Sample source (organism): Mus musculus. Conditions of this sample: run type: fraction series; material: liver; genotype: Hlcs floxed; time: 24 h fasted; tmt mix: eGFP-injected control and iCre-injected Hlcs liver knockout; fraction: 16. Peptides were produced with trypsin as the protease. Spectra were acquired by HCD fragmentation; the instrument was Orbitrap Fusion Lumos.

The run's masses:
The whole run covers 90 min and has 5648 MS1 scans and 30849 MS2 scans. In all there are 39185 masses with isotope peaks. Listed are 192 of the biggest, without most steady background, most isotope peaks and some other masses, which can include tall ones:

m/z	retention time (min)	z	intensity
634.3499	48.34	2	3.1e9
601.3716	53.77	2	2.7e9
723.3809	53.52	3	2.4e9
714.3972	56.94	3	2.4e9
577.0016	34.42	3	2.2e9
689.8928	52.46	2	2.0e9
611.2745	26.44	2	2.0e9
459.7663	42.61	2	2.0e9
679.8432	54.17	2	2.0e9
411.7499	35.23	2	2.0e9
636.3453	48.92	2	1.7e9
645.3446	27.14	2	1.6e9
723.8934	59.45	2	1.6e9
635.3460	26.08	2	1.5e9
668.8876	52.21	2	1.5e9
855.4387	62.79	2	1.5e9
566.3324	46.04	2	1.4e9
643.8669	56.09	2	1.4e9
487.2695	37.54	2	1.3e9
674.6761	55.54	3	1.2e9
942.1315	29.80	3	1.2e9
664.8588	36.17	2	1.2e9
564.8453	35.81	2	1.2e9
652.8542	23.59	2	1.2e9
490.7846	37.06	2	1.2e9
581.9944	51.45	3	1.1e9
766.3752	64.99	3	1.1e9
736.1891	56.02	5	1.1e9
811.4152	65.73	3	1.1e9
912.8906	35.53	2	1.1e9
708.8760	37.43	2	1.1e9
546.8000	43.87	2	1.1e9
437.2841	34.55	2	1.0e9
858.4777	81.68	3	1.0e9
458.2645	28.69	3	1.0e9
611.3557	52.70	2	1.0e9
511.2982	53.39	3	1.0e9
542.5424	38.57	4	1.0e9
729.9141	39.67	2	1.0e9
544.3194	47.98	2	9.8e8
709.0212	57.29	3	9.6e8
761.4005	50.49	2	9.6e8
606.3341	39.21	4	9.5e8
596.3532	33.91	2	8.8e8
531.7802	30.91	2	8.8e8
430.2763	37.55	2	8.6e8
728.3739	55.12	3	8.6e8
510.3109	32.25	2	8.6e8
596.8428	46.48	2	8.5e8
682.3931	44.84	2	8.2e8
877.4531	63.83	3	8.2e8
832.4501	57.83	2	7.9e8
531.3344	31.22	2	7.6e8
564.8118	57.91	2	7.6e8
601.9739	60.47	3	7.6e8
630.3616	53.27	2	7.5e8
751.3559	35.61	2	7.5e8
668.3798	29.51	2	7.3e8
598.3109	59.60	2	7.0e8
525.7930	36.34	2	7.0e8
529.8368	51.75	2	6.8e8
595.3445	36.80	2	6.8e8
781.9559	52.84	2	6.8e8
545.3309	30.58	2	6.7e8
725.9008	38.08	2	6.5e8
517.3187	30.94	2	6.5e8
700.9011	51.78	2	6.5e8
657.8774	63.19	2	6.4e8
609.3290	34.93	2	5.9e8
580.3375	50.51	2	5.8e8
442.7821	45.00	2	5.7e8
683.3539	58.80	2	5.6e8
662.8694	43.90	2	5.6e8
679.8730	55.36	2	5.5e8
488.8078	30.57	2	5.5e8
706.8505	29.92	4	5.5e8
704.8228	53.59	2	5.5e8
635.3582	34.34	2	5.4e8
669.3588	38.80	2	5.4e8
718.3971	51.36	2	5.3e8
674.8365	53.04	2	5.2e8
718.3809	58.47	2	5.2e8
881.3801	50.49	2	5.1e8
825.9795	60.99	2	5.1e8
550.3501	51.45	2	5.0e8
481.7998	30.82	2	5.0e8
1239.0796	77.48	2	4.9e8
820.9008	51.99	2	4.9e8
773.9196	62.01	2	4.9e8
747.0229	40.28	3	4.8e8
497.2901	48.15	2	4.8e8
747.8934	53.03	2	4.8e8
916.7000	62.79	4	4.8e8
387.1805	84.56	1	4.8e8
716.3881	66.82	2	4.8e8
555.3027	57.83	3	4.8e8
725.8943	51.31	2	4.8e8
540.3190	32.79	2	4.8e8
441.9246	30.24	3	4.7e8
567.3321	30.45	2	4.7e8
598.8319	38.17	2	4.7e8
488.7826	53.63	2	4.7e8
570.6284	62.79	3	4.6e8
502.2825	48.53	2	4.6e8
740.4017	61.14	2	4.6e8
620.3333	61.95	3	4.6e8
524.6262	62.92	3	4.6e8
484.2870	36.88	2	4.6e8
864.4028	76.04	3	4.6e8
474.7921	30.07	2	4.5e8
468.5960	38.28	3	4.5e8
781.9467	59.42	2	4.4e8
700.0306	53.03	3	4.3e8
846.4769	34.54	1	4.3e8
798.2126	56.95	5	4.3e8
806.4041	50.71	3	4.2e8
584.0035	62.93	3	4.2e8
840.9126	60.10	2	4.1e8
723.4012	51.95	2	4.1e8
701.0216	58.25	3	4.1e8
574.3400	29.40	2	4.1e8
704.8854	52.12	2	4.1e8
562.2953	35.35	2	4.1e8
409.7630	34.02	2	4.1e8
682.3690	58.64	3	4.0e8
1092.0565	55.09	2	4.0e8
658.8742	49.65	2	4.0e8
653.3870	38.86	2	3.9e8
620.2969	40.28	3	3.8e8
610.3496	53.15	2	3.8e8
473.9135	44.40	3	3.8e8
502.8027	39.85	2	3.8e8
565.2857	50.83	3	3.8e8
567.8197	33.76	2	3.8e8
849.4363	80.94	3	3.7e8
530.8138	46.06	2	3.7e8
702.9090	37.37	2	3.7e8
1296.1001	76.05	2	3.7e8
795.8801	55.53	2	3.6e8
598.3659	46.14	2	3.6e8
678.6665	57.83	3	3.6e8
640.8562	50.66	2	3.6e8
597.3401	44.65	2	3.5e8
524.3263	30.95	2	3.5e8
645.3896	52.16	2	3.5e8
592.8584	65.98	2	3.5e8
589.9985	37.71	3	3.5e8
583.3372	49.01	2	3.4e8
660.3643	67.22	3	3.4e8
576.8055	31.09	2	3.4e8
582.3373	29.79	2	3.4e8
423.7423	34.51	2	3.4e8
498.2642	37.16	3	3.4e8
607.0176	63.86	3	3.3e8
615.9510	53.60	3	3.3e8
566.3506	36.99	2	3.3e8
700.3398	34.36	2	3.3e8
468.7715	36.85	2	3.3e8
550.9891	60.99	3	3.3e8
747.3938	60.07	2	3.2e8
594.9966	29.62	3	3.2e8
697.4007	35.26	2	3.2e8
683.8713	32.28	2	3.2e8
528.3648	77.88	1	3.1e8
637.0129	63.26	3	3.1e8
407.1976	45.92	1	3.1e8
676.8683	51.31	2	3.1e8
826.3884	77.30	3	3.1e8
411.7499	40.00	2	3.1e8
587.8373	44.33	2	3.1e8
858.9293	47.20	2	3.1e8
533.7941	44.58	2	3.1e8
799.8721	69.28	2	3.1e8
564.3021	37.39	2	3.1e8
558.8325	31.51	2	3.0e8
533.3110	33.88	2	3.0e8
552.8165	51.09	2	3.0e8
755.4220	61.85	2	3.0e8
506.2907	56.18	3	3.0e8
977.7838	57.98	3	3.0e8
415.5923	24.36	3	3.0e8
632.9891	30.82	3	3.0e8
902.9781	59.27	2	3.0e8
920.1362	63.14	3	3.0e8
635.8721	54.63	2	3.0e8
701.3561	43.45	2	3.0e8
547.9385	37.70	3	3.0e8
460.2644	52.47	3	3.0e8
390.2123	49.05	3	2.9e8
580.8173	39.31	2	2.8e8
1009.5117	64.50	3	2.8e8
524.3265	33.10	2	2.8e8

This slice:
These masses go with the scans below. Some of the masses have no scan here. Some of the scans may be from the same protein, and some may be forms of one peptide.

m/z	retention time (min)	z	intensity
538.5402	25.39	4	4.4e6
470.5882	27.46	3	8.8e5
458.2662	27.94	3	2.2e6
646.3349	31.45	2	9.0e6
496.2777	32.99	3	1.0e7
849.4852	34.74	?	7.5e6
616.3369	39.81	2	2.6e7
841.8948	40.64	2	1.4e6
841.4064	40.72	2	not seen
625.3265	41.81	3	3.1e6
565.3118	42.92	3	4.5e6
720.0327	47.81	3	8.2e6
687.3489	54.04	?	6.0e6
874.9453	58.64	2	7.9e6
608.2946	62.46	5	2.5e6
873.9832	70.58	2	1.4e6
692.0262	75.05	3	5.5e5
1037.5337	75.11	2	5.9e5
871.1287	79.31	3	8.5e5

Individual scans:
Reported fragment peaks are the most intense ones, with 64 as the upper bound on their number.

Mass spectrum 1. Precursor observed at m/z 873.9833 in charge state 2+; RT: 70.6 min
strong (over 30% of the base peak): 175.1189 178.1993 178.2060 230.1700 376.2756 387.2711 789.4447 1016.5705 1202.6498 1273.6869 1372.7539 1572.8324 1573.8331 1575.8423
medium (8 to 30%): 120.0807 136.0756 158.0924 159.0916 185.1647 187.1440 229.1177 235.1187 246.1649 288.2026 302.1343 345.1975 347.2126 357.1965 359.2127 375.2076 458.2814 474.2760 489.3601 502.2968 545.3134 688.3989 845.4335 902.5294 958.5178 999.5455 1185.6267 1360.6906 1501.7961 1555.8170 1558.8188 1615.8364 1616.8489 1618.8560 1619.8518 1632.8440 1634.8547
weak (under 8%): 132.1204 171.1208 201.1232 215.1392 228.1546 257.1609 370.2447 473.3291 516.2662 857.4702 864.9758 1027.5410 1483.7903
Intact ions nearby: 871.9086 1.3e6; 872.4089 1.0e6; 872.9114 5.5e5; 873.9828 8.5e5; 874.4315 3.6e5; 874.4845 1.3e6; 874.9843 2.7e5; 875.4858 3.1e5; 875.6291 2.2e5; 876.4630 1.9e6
Top candidate: no confident match

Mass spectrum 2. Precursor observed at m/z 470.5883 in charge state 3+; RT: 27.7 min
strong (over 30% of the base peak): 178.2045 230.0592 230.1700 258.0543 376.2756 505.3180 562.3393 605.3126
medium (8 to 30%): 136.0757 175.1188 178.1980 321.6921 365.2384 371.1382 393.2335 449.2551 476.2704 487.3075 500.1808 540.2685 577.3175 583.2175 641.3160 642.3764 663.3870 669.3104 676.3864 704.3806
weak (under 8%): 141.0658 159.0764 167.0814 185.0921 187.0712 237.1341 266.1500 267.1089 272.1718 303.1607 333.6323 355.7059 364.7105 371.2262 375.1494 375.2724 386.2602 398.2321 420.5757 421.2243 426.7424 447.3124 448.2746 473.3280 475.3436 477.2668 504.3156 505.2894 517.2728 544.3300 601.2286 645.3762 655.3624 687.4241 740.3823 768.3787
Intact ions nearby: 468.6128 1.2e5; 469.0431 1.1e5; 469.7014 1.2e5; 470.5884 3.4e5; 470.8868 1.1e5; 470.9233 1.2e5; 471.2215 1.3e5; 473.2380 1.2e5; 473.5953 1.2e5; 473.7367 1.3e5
Top candidate: [TMT6plex]-YM[Oxidation]EVHEK[TMT6plex], 99%
Fragment assignments:
| m/z | ion |
|---|---|
| 376.2756 | y_1 |
| 505.3180 | y_2 |
| 642.3764 | y_3 |
| 321.6921 | y_3++ |
| 371.2262 | y_4++ |
| 393.2335 | b_1 |
| 540.2685 | b_2 |
| 669.3104 | b_3 |
| 768.3787 | b_4 |
| 487.3075 | y_2-H2O |
| 426.7424 | y_5-H2O++ |
| 476.2704 | b_2-CH4SO |
| 605.3126 | b_3-CH4SO |
| 704.3806 | b_4-CH4SO |
| 365.2384 | a_1 |
| 641.3160 | a_3 |
| 740.3823 | a_4 |
| 449.2551 | precursor-CH4SO+++ |
| 136.0757 | Y immonium |
| 230.1700 | intact tag |

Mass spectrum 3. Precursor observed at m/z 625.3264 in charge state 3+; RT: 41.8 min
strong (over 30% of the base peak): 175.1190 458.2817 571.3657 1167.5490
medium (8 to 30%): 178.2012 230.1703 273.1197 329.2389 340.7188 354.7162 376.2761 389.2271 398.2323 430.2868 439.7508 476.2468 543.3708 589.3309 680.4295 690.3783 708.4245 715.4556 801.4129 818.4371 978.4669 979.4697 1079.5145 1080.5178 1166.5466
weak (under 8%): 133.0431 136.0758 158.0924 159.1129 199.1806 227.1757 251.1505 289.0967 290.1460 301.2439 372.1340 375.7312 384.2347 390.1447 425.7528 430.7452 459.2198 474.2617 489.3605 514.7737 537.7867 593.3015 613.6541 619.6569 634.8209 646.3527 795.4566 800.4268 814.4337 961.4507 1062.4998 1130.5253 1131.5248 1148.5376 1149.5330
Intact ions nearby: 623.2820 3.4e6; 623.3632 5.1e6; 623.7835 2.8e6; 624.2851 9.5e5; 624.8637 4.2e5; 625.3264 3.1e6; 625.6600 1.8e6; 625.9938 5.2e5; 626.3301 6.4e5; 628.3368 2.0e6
Top candidate: [TMT6plex]-VELHSTC[Carbamidomethyl]QTISVDR, 99%
Fragment assignments:
| m/z | ion |
|---|---|
| 175.1190 | y_1 |
| 290.1460 | y_2 |
| 476.2468 | y_4 |
| 589.3309 | y_5 |
| 690.3783 | y_6 |
| 818.4371 | y_7 |
| 978.4669 | y_8 |
| 1079.5145 | y_9 |
| 1166.5466 | y_10 |
| 329.2389 | b_1 |
| 458.2817 | b_2 |
| 571.3657 | b_3 |
| 708.4245 | b_4 |
| 354.7162 | b_4++ |
| 795.4566 | b_5 |
| 398.2323 | b_5++ |
| 158.0924 | y_1-NH3 |
| 273.1197 | y_2-NH3 |
| 459.2198 | y_4-NH3 |
| 800.4268 | y_7-H2O |
| 801.4129 | y_7-NH3 |
| 1148.5376 | y_10-H2O |
| 389.2271 | b_5-H2O++ |
| 439.7508 | b_6-H2O++ |
| 301.2439 | a_1 |
| 430.2868 | a_2 |
| 543.3708 | a_3 |
| 680.4295 | a_4 |
| 619.6569 | precursor-NH3+++ |
| 251.1505 | internal LH |
| 289.0967 | internal C[Carbamidomethyl]Q |
| 372.1340 | internal TC[Carbamidomethyl]Q-H2O |
| 390.1447 | internal TC[Carbamidomethyl]Q |
| 133.0431 | C(cam) immonium |
| 230.1703 | intact tag |
| 979.4697 | y_8 iso1 |
| 1080.5178 | y_9 iso1 |

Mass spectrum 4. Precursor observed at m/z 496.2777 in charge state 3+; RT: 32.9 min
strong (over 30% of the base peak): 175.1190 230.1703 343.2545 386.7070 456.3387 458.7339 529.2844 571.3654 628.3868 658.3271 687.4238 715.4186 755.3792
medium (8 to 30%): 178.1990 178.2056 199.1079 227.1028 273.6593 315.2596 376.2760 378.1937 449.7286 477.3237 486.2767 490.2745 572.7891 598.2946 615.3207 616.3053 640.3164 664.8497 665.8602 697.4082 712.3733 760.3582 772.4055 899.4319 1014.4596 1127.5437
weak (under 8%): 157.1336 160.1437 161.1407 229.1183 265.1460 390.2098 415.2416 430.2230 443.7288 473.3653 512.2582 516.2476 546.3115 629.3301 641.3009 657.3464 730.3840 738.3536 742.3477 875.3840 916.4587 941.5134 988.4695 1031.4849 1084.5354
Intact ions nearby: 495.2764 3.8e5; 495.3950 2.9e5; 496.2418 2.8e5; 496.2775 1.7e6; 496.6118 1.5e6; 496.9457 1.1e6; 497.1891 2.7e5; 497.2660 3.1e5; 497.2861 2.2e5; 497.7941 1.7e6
Top candidate: [TMT6plex]-ILDGSPENTRR, 99%
Fragment assignments:
| m/z | ion |
|---|---|
| 175.1190 | y_1 |
| 546.3115 | y_4 |
| 273.6593 | y_4++ |
| 772.4055 | y_6 |
| 386.7070 | y_6++ |
| 430.2230 | y_7++ |
| 916.4587 | y_8 |
| 458.7339 | y_8++ |
| 1031.4849 | y_9 |
| 516.2476 | y_9++ |
| 572.7891 | y_10++ |
| 343.2545 | b_1 |
| 456.3387 | b_2 |
| 571.3654 | b_3 |
| 628.3868 | b_4 |
| 715.4186 | b_5 |
| 941.5134 | b_7 |
| 415.2416 | y_3-NH3 |
| 529.2844 | y_4-NH3 |
| 265.1460 | y_4-NH3++ |
| 657.3464 | y_5-H2O |
| 658.3271 | y_5-NH3 |
| 755.3792 | y_6-NH3 |
| 378.1937 | y_6-NH3++ |
| 899.4319 | y_8-NH3 |
| 449.7286 | y_8-H2O++ |
| 1014.4596 | y_9-NH3 |
| 1127.5437 | y_10-NH3 |
| 697.4082 | b_5-H2O |
| 315.2596 | a_1 |
| 687.4238 | a_5 |
| 490.2745 | precursor-H2O+++ |
| 199.1079 | internal PE-CO |
| 227.1028 | internal PE |
| 229.1183 | internal LD |
| 598.2946 | internal PENTR |
| 230.1703 | intact tag |

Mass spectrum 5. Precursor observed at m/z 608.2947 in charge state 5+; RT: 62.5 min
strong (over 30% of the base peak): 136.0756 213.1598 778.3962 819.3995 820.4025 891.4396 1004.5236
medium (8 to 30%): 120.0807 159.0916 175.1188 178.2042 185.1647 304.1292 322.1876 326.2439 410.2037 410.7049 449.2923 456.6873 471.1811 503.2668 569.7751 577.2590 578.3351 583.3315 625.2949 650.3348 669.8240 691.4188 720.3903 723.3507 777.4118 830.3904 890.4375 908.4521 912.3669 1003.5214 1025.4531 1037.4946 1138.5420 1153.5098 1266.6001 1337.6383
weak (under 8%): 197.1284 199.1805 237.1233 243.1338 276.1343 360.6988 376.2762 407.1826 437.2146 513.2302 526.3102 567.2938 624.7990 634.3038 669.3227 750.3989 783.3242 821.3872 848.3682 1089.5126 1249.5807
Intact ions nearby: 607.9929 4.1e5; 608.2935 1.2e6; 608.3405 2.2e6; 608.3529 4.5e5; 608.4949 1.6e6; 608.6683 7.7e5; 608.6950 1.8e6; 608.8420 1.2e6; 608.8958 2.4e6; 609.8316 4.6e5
Top candidate: WM[Oxidation]HPSQELQIIGTYAQTEMGHGTHLR, 90%
Fragment assignments:
| m/z | ion |
|---|---|
| 175.1188 | y_1 |
| 526.3102 | y_4 |
| 583.3315 | y_5 |
| 720.3903 | y_6 |
| 360.6988 | y_6++ |
| 777.4118 | y_7 |
| 908.4521 | y_8 |
| 1037.4946 | y_9 |
| 1138.5420 | y_10 |
| 569.7751 | y_10++ |
| 1337.6383 | y_12 |
| 669.3227 | y_12++ |
| 471.1811 | b_3 |
| 783.3242 | b_6 |
| 912.3669 | b_7 |
| 456.6873 | b_7++ |
| 1025.4531 | b_8 |
| 513.2302 | b_8++ |
| 1153.5098 | b_9 |
| 577.2590 | b_9++ |
| 1266.6001 | b_10 |
| 890.4375 | y_8-H2O |
| 407.1826 | b_3-CH4SO |
| 848.3682 | b_7-CH4SO |
| 1089.5126 | b_9-CH4SO |
| 624.7990 | b_10-H2O++ |
| 136.0756 | Y immonium |
| 159.0916 | W immonium |
| 669.8240 | y_12++ iso1 |

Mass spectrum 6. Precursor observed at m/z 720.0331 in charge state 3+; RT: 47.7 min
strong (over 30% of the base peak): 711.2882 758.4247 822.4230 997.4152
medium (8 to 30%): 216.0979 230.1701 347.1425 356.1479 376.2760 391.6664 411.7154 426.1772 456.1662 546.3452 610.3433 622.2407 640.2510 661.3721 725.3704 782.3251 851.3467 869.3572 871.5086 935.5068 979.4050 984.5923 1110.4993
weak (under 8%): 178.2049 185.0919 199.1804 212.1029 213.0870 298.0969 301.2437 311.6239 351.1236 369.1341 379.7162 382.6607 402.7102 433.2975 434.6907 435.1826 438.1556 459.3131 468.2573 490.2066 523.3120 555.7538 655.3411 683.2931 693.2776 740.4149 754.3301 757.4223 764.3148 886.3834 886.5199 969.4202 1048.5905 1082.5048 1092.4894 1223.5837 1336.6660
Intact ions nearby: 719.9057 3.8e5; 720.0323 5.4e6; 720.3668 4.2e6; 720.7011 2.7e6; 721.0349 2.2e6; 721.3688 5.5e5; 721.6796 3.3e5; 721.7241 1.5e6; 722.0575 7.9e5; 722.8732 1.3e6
Top candidate: HC[Carbamidomethyl]ASPSAASQLILPDSM[Oxidation]K[TMT6plex], 99%
Fragment assignments:
| m/z | ion |
|---|---|
| 376.2760 | y_1 |
| 523.3120 | y_2 |
| 610.3433 | y_3 |
| 725.3704 | y_4 |
| 822.4230 | y_5 |
| 411.7154 | y_5++ |
| 935.5068 | y_6 |
| 468.2573 | y_6++ |
| 1048.5905 | y_7 |
| 298.0969 | b_2 |
| 369.1341 | b_3 |
| 456.1662 | b_4 |
| 640.2510 | b_6 |
| 711.2882 | b_7 |
| 356.1479 | b_7++ |
| 782.3251 | b_8 |
| 391.6664 | b_8++ |
| 869.3572 | b_9 |
| 435.1826 | b_9++ |
| 997.4152 | b_10 |
| 1110.4993 | b_11 |
| 555.7538 | b_11++ |
| 1223.5837 | b_12 |
| 1336.6660 | b_13 |
| 459.3131 | y_2-CH4SO |
| 546.3452 | y_3-CH4SO |
| 661.3721 | y_4-CH4SO |
| 758.4247 | y_5-CH4SO |
| 379.7162 | y_5-CH4SO++ |
| 402.7102 | y_5-H2O++ |
| 871.5086 | y_6-CH4SO |
| 984.5923 | y_7-CH4SO |
| 351.1236 | b_3-H2O |
| 438.1556 | b_4-H2O |
| 622.2407 | b_6-H2O |
| 311.6239 | b_6-H2O++ |
| 693.2776 | b_7-H2O |
| 347.1425 | b_7-H2O++ |
| 764.3148 | b_8-H2O |
| 382.6607 | b_8-H2O++ |
| 851.3467 | b_9-H2O |
| 426.1772 | b_9-H2O++ |
| 979.4050 | b_10-H2O |
| 490.2066 | b_10-H2O++ |
| 1092.4894 | b_11-H2O |
| 683.2931 | a_7 |
| 754.3301 | a_8 |
| 969.4202 | a_10 |
| 1082.5048 | a_11 |
| 185.0919 | internal SP |
| 213.0870 | internal PD |
| 216.0979 | internal SQ |
| 230.1701 | intact tag |

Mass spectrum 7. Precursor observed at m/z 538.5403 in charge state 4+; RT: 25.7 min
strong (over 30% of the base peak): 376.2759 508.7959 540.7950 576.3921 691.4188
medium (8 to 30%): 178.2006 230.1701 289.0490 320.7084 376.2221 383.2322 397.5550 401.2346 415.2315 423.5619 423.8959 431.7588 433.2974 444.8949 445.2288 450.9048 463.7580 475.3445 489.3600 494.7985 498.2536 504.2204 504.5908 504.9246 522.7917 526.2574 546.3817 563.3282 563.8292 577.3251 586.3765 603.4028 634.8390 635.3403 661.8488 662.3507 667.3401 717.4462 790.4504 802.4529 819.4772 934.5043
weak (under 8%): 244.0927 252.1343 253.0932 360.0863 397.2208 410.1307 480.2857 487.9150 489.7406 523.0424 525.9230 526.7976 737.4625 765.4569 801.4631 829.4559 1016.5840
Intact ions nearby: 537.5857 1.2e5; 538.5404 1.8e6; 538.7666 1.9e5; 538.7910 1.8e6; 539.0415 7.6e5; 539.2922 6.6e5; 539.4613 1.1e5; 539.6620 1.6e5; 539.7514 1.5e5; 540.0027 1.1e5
Top candidate: [TMT6plex]-RPM[Oxidation]QAPPGHDQDSLK[TMT6plex], 99%
Fragment assignments:
| m/z | ion |
|---|---|
| 376.2759 | y_1 |
| 489.3600 | y_2 |
| 576.3921 | y_3 |
| 691.4188 | y_4 |
| 819.4772 | y_5 |
| 934.5043 | y_6 |
| 661.8488 | y_10++ |
| 829.4559 | b_5 |
| 415.2315 | b_5++ |
| 463.7580 | b_6++ |
| 540.7950 | b_8++ |
| 444.8949 | b_10+++ |
| 525.9230 | b_12+++ |
| 801.4631 | y_5-H2O |
| 802.4529 | y_5-NH3 |
| 401.2346 | y_5-H2O++ |
| 765.4569 | b_5-CH4SO |
| 1016.5840 | b_8-CH4SO |
| 244.0927 | internal DQ |
| 252.1343 | internal PPG |
| 253.0932 | internal HD |
| 504.2204 | internal PPGHD |
| 230.1701 | intact tag |
| 445.2288 | b_10+++ iso1 |
| 662.3507 | y_10++ iso1 |

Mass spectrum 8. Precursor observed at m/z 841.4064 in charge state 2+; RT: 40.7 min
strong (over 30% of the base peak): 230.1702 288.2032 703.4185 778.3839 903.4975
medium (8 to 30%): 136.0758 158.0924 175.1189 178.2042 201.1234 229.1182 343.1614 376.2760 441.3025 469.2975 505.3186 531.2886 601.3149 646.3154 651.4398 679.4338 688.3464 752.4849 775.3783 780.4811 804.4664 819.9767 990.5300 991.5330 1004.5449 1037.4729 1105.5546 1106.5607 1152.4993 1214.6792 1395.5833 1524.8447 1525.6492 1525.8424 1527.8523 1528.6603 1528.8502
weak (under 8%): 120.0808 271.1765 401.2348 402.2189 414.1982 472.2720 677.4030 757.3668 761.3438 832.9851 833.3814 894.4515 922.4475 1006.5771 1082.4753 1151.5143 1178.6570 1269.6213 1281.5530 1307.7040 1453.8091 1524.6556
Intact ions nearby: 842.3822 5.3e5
Top candidate: [TMT6plex]-GNAESSFNDENLR, 99%
Fragment assignments:
| m/z | ion |
|---|---|
| 175.1189 | y_1 |
| 288.2032 | y_2 |
| 531.2886 | y_4 |
| 646.3154 | y_5 |
| 401.2348 | b_2 |
| 472.2720 | b_3 |
| 601.3149 | b_4 |
| 688.3464 | b_5 |
| 775.3783 | b_6 |
| 922.4475 | b_7 |
| 1151.5143 | b_9 |
| 158.0924 | y_1-NH3 |
| 271.1765 | y_2-NH3 |
| 757.3668 | b_6-H2O |
| 894.4515 | a_7 |
| 120.0808 | F immonium |
| 230.1702 | intact tag |

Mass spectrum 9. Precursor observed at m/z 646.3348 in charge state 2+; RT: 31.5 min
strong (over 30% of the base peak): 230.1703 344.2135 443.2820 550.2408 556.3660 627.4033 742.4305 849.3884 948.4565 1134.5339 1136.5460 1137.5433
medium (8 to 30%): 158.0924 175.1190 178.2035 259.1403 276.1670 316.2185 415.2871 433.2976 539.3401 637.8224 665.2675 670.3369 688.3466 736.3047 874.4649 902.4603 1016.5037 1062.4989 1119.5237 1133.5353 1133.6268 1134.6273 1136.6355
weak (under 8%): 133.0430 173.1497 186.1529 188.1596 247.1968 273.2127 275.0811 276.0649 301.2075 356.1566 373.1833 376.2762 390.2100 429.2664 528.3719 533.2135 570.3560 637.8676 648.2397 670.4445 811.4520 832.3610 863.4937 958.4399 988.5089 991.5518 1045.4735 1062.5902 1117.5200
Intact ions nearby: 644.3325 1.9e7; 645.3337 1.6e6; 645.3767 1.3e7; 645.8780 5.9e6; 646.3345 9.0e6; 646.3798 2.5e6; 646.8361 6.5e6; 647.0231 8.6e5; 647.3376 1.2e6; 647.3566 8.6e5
Top candidate: [TMT6plex]-NVLADC[Carbamidomethyl]NTR, 99%
Fragment assignments:
| m/z | ion |
|---|---|
| 175.1190 | y_1 |
| 276.1670 | y_2 |
| 390.2100 | y_3 |
| 550.2408 | y_4 |
| 665.2675 | y_5 |
| 736.3047 | y_6 |
| 849.3884 | y_7 |
| 948.4565 | y_8 |
| 344.2135 | b_1 |
| 443.2820 | b_2 |
| 556.3660 | b_3 |
| 627.4033 | b_4 |
| 742.4305 | b_5 |
| 902.4603 | b_6 |
| 1016.5037 | b_7 |
| 158.0924 | y_1-NH3 |
| 259.1403 | y_2-NH3 |
| 373.1833 | y_3-NH3 |
| 533.2135 | y_4-NH3 |
| 648.2397 | y_5-NH3 |
| 832.3610 | y_7-NH3 |
| 539.3401 | b_3-NH3 |
| 316.2185 | a_1 |
| 415.2871 | a_2 |
| 528.3719 | a_3 |
| 874.4649 | a_6 |
| 988.5089 | a_7 |
| 637.8224 | precursor-NH3++ |
| 275.0811 | internal C[Carbamidomethyl]N |
| 276.0649 | internal DC[Carbamidomethyl] |
| 133.0430 | C(cam) immonium |
| 230.1703 | intact tag |

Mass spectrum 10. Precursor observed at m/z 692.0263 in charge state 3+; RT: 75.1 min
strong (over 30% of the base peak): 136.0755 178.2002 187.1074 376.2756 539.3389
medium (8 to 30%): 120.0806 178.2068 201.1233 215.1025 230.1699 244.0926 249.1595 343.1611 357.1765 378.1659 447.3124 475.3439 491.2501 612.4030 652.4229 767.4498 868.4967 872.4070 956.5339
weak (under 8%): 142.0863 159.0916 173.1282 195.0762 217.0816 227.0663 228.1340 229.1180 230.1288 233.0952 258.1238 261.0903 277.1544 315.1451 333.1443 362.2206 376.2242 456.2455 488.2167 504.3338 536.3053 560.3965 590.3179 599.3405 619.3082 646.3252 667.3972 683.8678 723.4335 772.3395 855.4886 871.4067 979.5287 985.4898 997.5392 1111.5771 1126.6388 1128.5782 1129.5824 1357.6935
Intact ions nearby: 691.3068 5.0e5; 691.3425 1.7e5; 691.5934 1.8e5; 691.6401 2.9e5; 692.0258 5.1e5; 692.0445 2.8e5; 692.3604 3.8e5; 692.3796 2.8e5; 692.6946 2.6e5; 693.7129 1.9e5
Top candidate: DVYIVQDLMETDLYK[TMT6plex], 99%
Fragment assignments:
| m/z | ion |
|---|---|
| 376.2756 | y_1 |
| 539.3389 | y_2 |
| 652.4229 | y_3 |
| 767.4498 | y_4 |
| 868.4967 | y_5 |
| 997.5392 | y_6 |
| 1128.5782 | y_7 |
| 215.1025 | b_2 |
| 378.1659 | b_3 |
| 491.2501 | b_4 |
| 590.3179 | b_5 |
| 979.5287 | y_6-H2O |
| 187.1074 | a_2 |
| 201.1233 | internal DL-CO |
| 217.0816 | internal TD |
| 228.1340 | internal VQ |
| 229.1180 | internal DL |
| 233.0952 | internal ME-CO |
| 244.0926 | internal QD |
| 249.1595 | internal YI-CO |
| 261.0903 | internal ME |
| 277.1544 | internal YI |
| 343.1611 | internal VQD |
| 357.1765 | internal QDL |
| 376.2242 | internal VYI |
| 456.2455 | internal IVQD |
| 488.2167 | internal QDLM |
| 136.0755 | Y immonium |
| 230.1699 | intact tag |

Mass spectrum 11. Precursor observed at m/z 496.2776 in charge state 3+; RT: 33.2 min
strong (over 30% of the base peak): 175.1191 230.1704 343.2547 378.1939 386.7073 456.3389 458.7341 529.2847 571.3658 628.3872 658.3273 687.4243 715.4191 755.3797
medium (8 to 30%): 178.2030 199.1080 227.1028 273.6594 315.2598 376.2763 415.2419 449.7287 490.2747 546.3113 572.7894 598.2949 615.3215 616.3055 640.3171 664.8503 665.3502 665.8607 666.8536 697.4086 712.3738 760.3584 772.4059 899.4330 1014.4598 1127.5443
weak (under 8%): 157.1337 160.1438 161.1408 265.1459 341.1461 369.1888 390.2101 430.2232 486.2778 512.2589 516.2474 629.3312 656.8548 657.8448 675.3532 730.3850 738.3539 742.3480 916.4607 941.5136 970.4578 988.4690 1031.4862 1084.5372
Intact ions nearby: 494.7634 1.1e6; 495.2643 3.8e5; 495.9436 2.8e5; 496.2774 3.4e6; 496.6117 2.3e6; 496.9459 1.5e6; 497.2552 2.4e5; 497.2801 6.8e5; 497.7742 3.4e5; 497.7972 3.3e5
The same precursor as scan 4 and at about the same time. Recurring here: scan 4's y_6, y_6++, y_7++, y_8, y_8++, y_9, y_9++ and y_10++.
Top candidate: [TMT6plex]-ILDGSPENTRR, 99%
Fragment assignments:
| m/z | ion |
|---|---|
| 175.1191 | y_1 |
| 546.3113 | y_4 |
| 273.6594 | y_4++ |
| 675.3532 | y_5 |
| 772.4059 | y_6 |
| 386.7073 | y_6++ |
| 430.2232 | y_7++ |
| 916.4607 | y_8 |
| 458.7341 | y_8++ |
| 1031.4862 | y_9 |
| 516.2474 | y_9++ |
| 572.7894 | y_10++ |
| 343.2547 | b_1 |
| 456.3389 | b_2 |
| 571.3658 | b_3 |
| 628.3872 | b_4 |
| 715.4191 | b_5 |
| 941.5136 | b_7 |
| 656.8548 | b_10++ |
| 415.2419 | y_3-NH3 |
| 529.2847 | y_4-NH3 |
| 265.1459 | y_4-NH3++ |
| 658.3273 | y_5-NH3 |
| 755.3797 | y_6-NH3 |
| 378.1939 | y_6-NH3++ |
| 899.4330 | y_8-NH3 |
| 449.7287 | y_8-H2O++ |
| 1014.4598 | y_9-NH3 |
| 1127.5443 | y_10-NH3 |
| 697.4086 | b_5-H2O |
| 315.2598 | a_1 |
| 687.4243 | a_5 |
| 490.2747 | precursor-H2O+++ |
| 199.1080 | internal PE-CO |
| 227.1028 | internal PE |
| 341.1461 | internal PEN |
| 598.2949 | internal PENTR |
| 230.1704 | intact tag |

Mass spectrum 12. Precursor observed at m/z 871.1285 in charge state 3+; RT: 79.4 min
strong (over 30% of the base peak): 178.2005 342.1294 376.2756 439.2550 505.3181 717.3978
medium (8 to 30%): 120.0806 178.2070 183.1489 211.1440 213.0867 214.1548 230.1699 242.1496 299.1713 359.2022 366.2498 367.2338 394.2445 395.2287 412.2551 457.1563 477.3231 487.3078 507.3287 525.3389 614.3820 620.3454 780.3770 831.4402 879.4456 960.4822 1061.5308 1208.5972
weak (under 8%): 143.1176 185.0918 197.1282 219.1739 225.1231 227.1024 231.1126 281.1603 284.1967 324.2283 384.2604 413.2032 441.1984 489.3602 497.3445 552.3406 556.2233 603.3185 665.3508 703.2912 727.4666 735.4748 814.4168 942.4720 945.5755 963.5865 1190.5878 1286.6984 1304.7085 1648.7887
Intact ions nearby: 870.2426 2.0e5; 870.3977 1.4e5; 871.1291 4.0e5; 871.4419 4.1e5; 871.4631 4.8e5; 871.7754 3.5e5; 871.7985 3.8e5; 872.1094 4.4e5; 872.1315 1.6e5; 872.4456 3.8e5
Top candidate: QLGIIPLLDPEDVFTENPDEK[TMT6plex], 99%
Fragment assignments:
| m/z | ion |
|---|---|
| 376.2756 | y_1 |
| 505.3181 | y_2 |
| 620.3454 | y_3 |
| 717.3978 | y_4 |
| 359.2022 | y_4++ |
| 831.4402 | y_5 |
| 960.4822 | y_6 |
| 1061.5308 | y_7 |
| 1208.5972 | y_8 |
| 1648.7887 | y_12 |
| 242.1496 | b_2 |
| 299.1713 | b_3 |
| 412.2551 | b_4 |
| 525.3389 | b_5 |
| 735.4748 | b_7 |
| 963.5865 | b_9 |
| 1304.7085 | b_12 |
| 487.3078 | y_2-H2O |
| 603.3185 | y_3-NH3 |
| 814.4168 | y_5-NH3 |
| 942.4720 | y_6-H2O |
| 1190.5878 | y_8-H2O |
| 225.1231 | b_2-NH3 |
| 281.1603 | b_3-H2O |
| 394.2445 | b_4-H2O |
| 395.2287 | b_4-NH3 |
| 507.3287 | b_5-H2O |
| 945.5755 | b_9-H2O |
| 1286.6984 | b_12-H2O |
| 214.1548 | a_2 |
| 384.2604 | a_4 |
| 497.3445 | a_5 |
| 183.1489 | internal IP-CO |
| 185.0918 | internal DP-CO |
| 211.1440 | internal IP |
| 213.0867 | internal DP |
| 227.1024 | internal PE |
| 284.1967 | internal LGI |
| 324.2283 | internal IIP |
| 342.1294 | internal DPE |
| 439.2550 | internal PLLD |
| 441.1984 | internal PEDV |
| 457.1563 | internal DPED |
| 665.3508 | internal PLLDPE |
| 120.0806 | F immonium |
| 230.1699 | intact tag |

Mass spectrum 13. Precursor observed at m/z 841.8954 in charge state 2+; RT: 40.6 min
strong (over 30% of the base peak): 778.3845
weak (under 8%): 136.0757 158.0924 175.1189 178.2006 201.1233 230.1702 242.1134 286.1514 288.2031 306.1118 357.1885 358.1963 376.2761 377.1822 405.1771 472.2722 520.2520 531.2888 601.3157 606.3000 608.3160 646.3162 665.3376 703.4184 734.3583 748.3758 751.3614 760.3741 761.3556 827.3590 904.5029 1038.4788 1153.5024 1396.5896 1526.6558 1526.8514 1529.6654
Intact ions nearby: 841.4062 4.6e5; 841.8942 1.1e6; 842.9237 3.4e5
Relative to scan 8, this peptide measures about 0.98 Da heavier. Shared peaks include that scan's b_3, b_4, y_1, y_2, y_4 and y_5.
Top candidate: [TMT6plex]-GNAESSFN[Deamidated]DENLR, 90%
Fragment assignments:
| m/z | ion |
|---|---|
| 175.1189 | y_1 |
| 288.2031 | y_2 |
| 531.2888 | y_4 |
| 646.3162 | y_5 |
| 1396.5896 | y_12 |
| 472.2722 | b_3 |
| 601.3157 | b_4 |
| 158.0924 | y_1-NH3 |
| 230.1702 | intact tag |

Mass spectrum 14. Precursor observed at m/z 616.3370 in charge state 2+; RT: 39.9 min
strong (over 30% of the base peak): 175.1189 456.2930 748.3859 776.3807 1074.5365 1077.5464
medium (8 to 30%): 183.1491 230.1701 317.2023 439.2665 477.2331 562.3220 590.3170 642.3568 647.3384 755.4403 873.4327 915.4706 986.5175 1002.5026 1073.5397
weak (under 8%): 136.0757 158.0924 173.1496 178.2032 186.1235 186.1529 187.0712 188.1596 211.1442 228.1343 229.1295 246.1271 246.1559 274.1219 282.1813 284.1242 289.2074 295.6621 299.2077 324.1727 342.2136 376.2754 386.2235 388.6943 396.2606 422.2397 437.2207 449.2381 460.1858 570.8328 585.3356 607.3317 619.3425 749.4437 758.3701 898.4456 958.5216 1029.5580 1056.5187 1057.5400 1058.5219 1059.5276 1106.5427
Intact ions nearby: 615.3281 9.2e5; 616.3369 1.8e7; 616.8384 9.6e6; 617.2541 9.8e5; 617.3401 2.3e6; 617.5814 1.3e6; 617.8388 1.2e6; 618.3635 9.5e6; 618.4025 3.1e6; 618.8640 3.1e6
Top candidate: [TMT6plex]-SC[Carbamidomethyl]LGEPLAR, 99%
Fragment assignments:
| m/z | ion |
|---|---|
| 175.1189 | y_1 |
| 246.1559 | y_2 |
| 456.2930 | y_4 |
| 585.3356 | y_5 |
| 642.3568 | y_6 |
| 755.4403 | y_7 |
| 915.4706 | y_8 |
| 317.2023 | b_1 |
| 477.2331 | b_2 |
| 590.3170 | b_3 |
| 647.3384 | b_4 |
| 776.3807 | b_5 |
| 873.4327 | b_6 |
| 986.5175 | b_7 |
| 158.0924 | y_1-NH3 |
| 229.1295 | y_2-NH3 |
| 342.2136 | y_3-NH3 |
| 439.2665 | y_4-NH3 |
| 898.4456 | y_8-NH3 |
| 758.3701 | b_5-H2O |
| 289.2074 | a_1 |
| 449.2381 | a_2 |
| 562.3220 | a_3 |
| 619.3425 | a_4 |
| 748.3859 | a_5 |
| 958.5216 | a_7 |
| 607.3317 | precursor-H2O++ |
| 183.1491 | internal PL-CO |
| 187.0712 | internal GE |
| 211.1442 | internal PL |
| 246.1271 | internal C[Carbamidomethyl]L-CO |
| 274.1219 | internal C[Carbamidomethyl]L |
| 282.1813 | internal PLA |
| 284.1242 | internal GEP |
| 460.1858 | internal C[Carbamidomethyl]LGE |
| 230.1701 | intact tag |

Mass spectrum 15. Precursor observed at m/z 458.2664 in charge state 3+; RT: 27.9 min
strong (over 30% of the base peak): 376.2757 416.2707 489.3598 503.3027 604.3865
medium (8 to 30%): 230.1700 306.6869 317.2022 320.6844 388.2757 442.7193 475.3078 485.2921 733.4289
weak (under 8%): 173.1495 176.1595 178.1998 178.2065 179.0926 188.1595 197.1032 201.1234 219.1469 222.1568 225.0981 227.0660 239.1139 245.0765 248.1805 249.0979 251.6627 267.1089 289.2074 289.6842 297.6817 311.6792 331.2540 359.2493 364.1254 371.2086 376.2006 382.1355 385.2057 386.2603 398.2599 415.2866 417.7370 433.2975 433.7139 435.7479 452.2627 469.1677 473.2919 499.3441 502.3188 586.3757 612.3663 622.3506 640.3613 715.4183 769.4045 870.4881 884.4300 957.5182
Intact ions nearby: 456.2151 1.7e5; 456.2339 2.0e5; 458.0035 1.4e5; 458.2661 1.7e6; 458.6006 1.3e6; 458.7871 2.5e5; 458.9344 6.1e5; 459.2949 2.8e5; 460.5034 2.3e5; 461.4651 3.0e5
Top candidate: [TMT6plex]-SVSHEDIK[TMT6plex], 99%
Fragment assignments:
| m/z | ion |
|---|---|
| 376.2757 | y_1 |
| 489.3598 | y_2 |
| 604.3865 | y_3 |
| 733.4289 | y_4 |
| 870.4881 | y_5 |
| 435.7479 | y_5++ |
| 957.5182 | y_6 |
| 317.2022 | b_1 |
| 416.2707 | b_2 |
| 503.3027 | b_3 |
| 640.3613 | b_4 |
| 320.6844 | b_4++ |
| 769.4045 | b_5 |
| 385.2057 | b_5++ |
| 884.4300 | b_6 |
| 442.7193 | b_6++ |
| 359.2493 | y_1-NH3 |
| 586.3757 | y_3-H2O |
| 715.4183 | y_4-H2O |
| 398.2599 | b_2-H2O |
| 485.2921 | b_3-H2O |
| 622.3506 | b_4-H2O |
| 311.6792 | b_4-H2O++ |
| 376.2006 | b_5-H2O++ |
| 433.7139 | b_6-H2O++ |
| 289.2074 | a_1 |
| 388.2757 | a_2 |
| 475.3078 | a_3 |
| 612.3663 | a_4 |
| 452.2627 | precursor-H2O+++ |
| 197.1032 | internal SH-CO |
| 225.0981 | internal SH |
| 227.0660 | internal ED-H2O |
| 239.1139 | internal HE-CO |
| 245.0765 | internal ED |
| 249.0979 | internal HE-H2O |
| 267.1089 | internal HE |
| 364.1254 | internal HED-H2O |
| 382.1355 | internal HED |
| 469.1677 | internal SHED |
| 230.1700 | intact tag |

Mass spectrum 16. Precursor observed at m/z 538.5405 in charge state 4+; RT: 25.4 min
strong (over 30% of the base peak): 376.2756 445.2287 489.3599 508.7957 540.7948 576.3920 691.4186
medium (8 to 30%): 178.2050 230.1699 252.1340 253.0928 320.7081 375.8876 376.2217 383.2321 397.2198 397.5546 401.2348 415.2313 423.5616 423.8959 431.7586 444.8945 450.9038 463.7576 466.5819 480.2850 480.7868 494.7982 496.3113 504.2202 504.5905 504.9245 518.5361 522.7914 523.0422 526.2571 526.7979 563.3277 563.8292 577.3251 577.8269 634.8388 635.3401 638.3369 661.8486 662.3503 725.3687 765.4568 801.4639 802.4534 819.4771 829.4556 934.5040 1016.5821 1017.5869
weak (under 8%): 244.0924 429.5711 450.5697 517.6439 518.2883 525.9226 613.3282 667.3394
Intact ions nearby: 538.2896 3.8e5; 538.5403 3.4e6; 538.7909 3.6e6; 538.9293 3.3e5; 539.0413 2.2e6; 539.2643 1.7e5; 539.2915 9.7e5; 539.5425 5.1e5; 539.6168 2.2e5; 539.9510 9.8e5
Same precursor as scan 7 and at about the same time. The peaks in common include scan 7's b_12+++, y_1, y_2, y_3, y_4, y_5, y_6 and y_10++.
Top candidate: [TMT6plex]-RPM[Oxidation]QAPPGHDQDSLK[TMT6plex], 99%
Fragment assignments:
| m/z | ion |
|---|---|
| 376.2756 | y_1 |
| 489.3599 | y_2 |
| 576.3920 | y_3 |
| 691.4186 | y_4 |
| 819.4771 | y_5 |
| 934.5040 | y_6 |
| 613.3282 | y_9++ |
| 661.8486 | y_10++ |
| 829.4556 | b_5 |
| 415.2313 | b_5++ |
| 463.7576 | b_6++ |
| 540.7948 | b_8++ |
| 444.8945 | b_10+++ |
| 525.9226 | b_12+++ |
| 801.4639 | y_5-H2O |
| 802.4534 | y_5-NH3 |
| 401.2348 | y_5-H2O++ |
| 765.4568 | b_5-CH4SO |
| 1016.5821 | b_8-CH4SO |
| 244.0924 | internal DQ |
| 252.1340 | internal PPG |
| 253.0928 | internal HD |
| 504.2202 | internal PPGHD |
| 230.1699 | intact tag |
| 662.3503 | y_10++ iso1 |
| 1017.5869 | b_8-CH4SO iso1 |

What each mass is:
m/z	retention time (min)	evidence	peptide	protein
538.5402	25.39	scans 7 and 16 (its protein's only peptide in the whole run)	[TMT6plex]-RPM[Oxidation]QAPPGHDQDSLK[TMT6plex]	Gopc (rests on one peptide)
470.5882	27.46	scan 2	[TMT6plex]-YM[Oxidation]EVHEK[TMT6plex]	Ptpn23
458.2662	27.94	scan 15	[TMT6plex]-SVSHEDIK[TMT6plex]	Ptpn23
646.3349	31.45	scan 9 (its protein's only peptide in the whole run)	[TMT6plex]-NVLADC[Carbamidomethyl]NTR	Slco1a1 (rests on one peptide)
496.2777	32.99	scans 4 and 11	[TMT6plex]-ILDGSPENTRR	Acox1
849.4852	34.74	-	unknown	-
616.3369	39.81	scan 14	[TMT6plex]-SC[Carbamidomethyl]LGEPLAR	Cyp2d10 (or a close relative)
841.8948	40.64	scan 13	[TMT6plex]-GNAESSFN[Deamidated]DENLR	Cyp2d10
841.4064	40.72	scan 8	[TMT6plex]-GNAESSFNDENLR	Cyp2d10
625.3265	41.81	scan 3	[TMT6plex]-VELHSTC[Carbamidomethyl]QTISVDR	Supt5h
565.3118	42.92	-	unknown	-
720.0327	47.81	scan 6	HC[Carbamidomethyl]ASPSAASQLILPDSM[Oxidation]K[TMT6plex]	Sec24d
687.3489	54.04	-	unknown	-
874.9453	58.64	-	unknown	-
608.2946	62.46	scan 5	WM[Oxidation]HPSQELQIIGTYAQTEMGHGTHLR	Acox1
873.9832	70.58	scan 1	unknown	-
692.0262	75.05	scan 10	DVYIVQDLMETDLYK[TMT6plex]	Mapk1 (or a close relative)
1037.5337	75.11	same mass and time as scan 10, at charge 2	DVYIVQDLMETDLYK[TMT6plex]	Mapk1 (or a close relative)
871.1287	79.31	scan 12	QLGIIPLLDPEDVFTENPDEK[TMT6plex]	Sptb

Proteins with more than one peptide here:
- Scans 2 and 15: 2 peptides of Tyrosine-protein phosphatase non-receptor type 23 (Ptpn23, Q6PB44). These scans cover residues 104-111 and 503-509 of its 1692 residues.
- Scans 4, 5 and 11: 2 peptides of Peroxisomal acyl-coenzyme A oxidase 1 (Acox1, Q9R0H0). These scans cover residues 22-32 and 123-148 of its 661 residues.
- Scans 8, 13 and 14: 2 peptides of Cytochrome P450 2D10 (Cyp2d10, P24456). These scans cover residues 287-299 and 445-453 of its 504 residues. 1 of the peptides could also come from a close relative.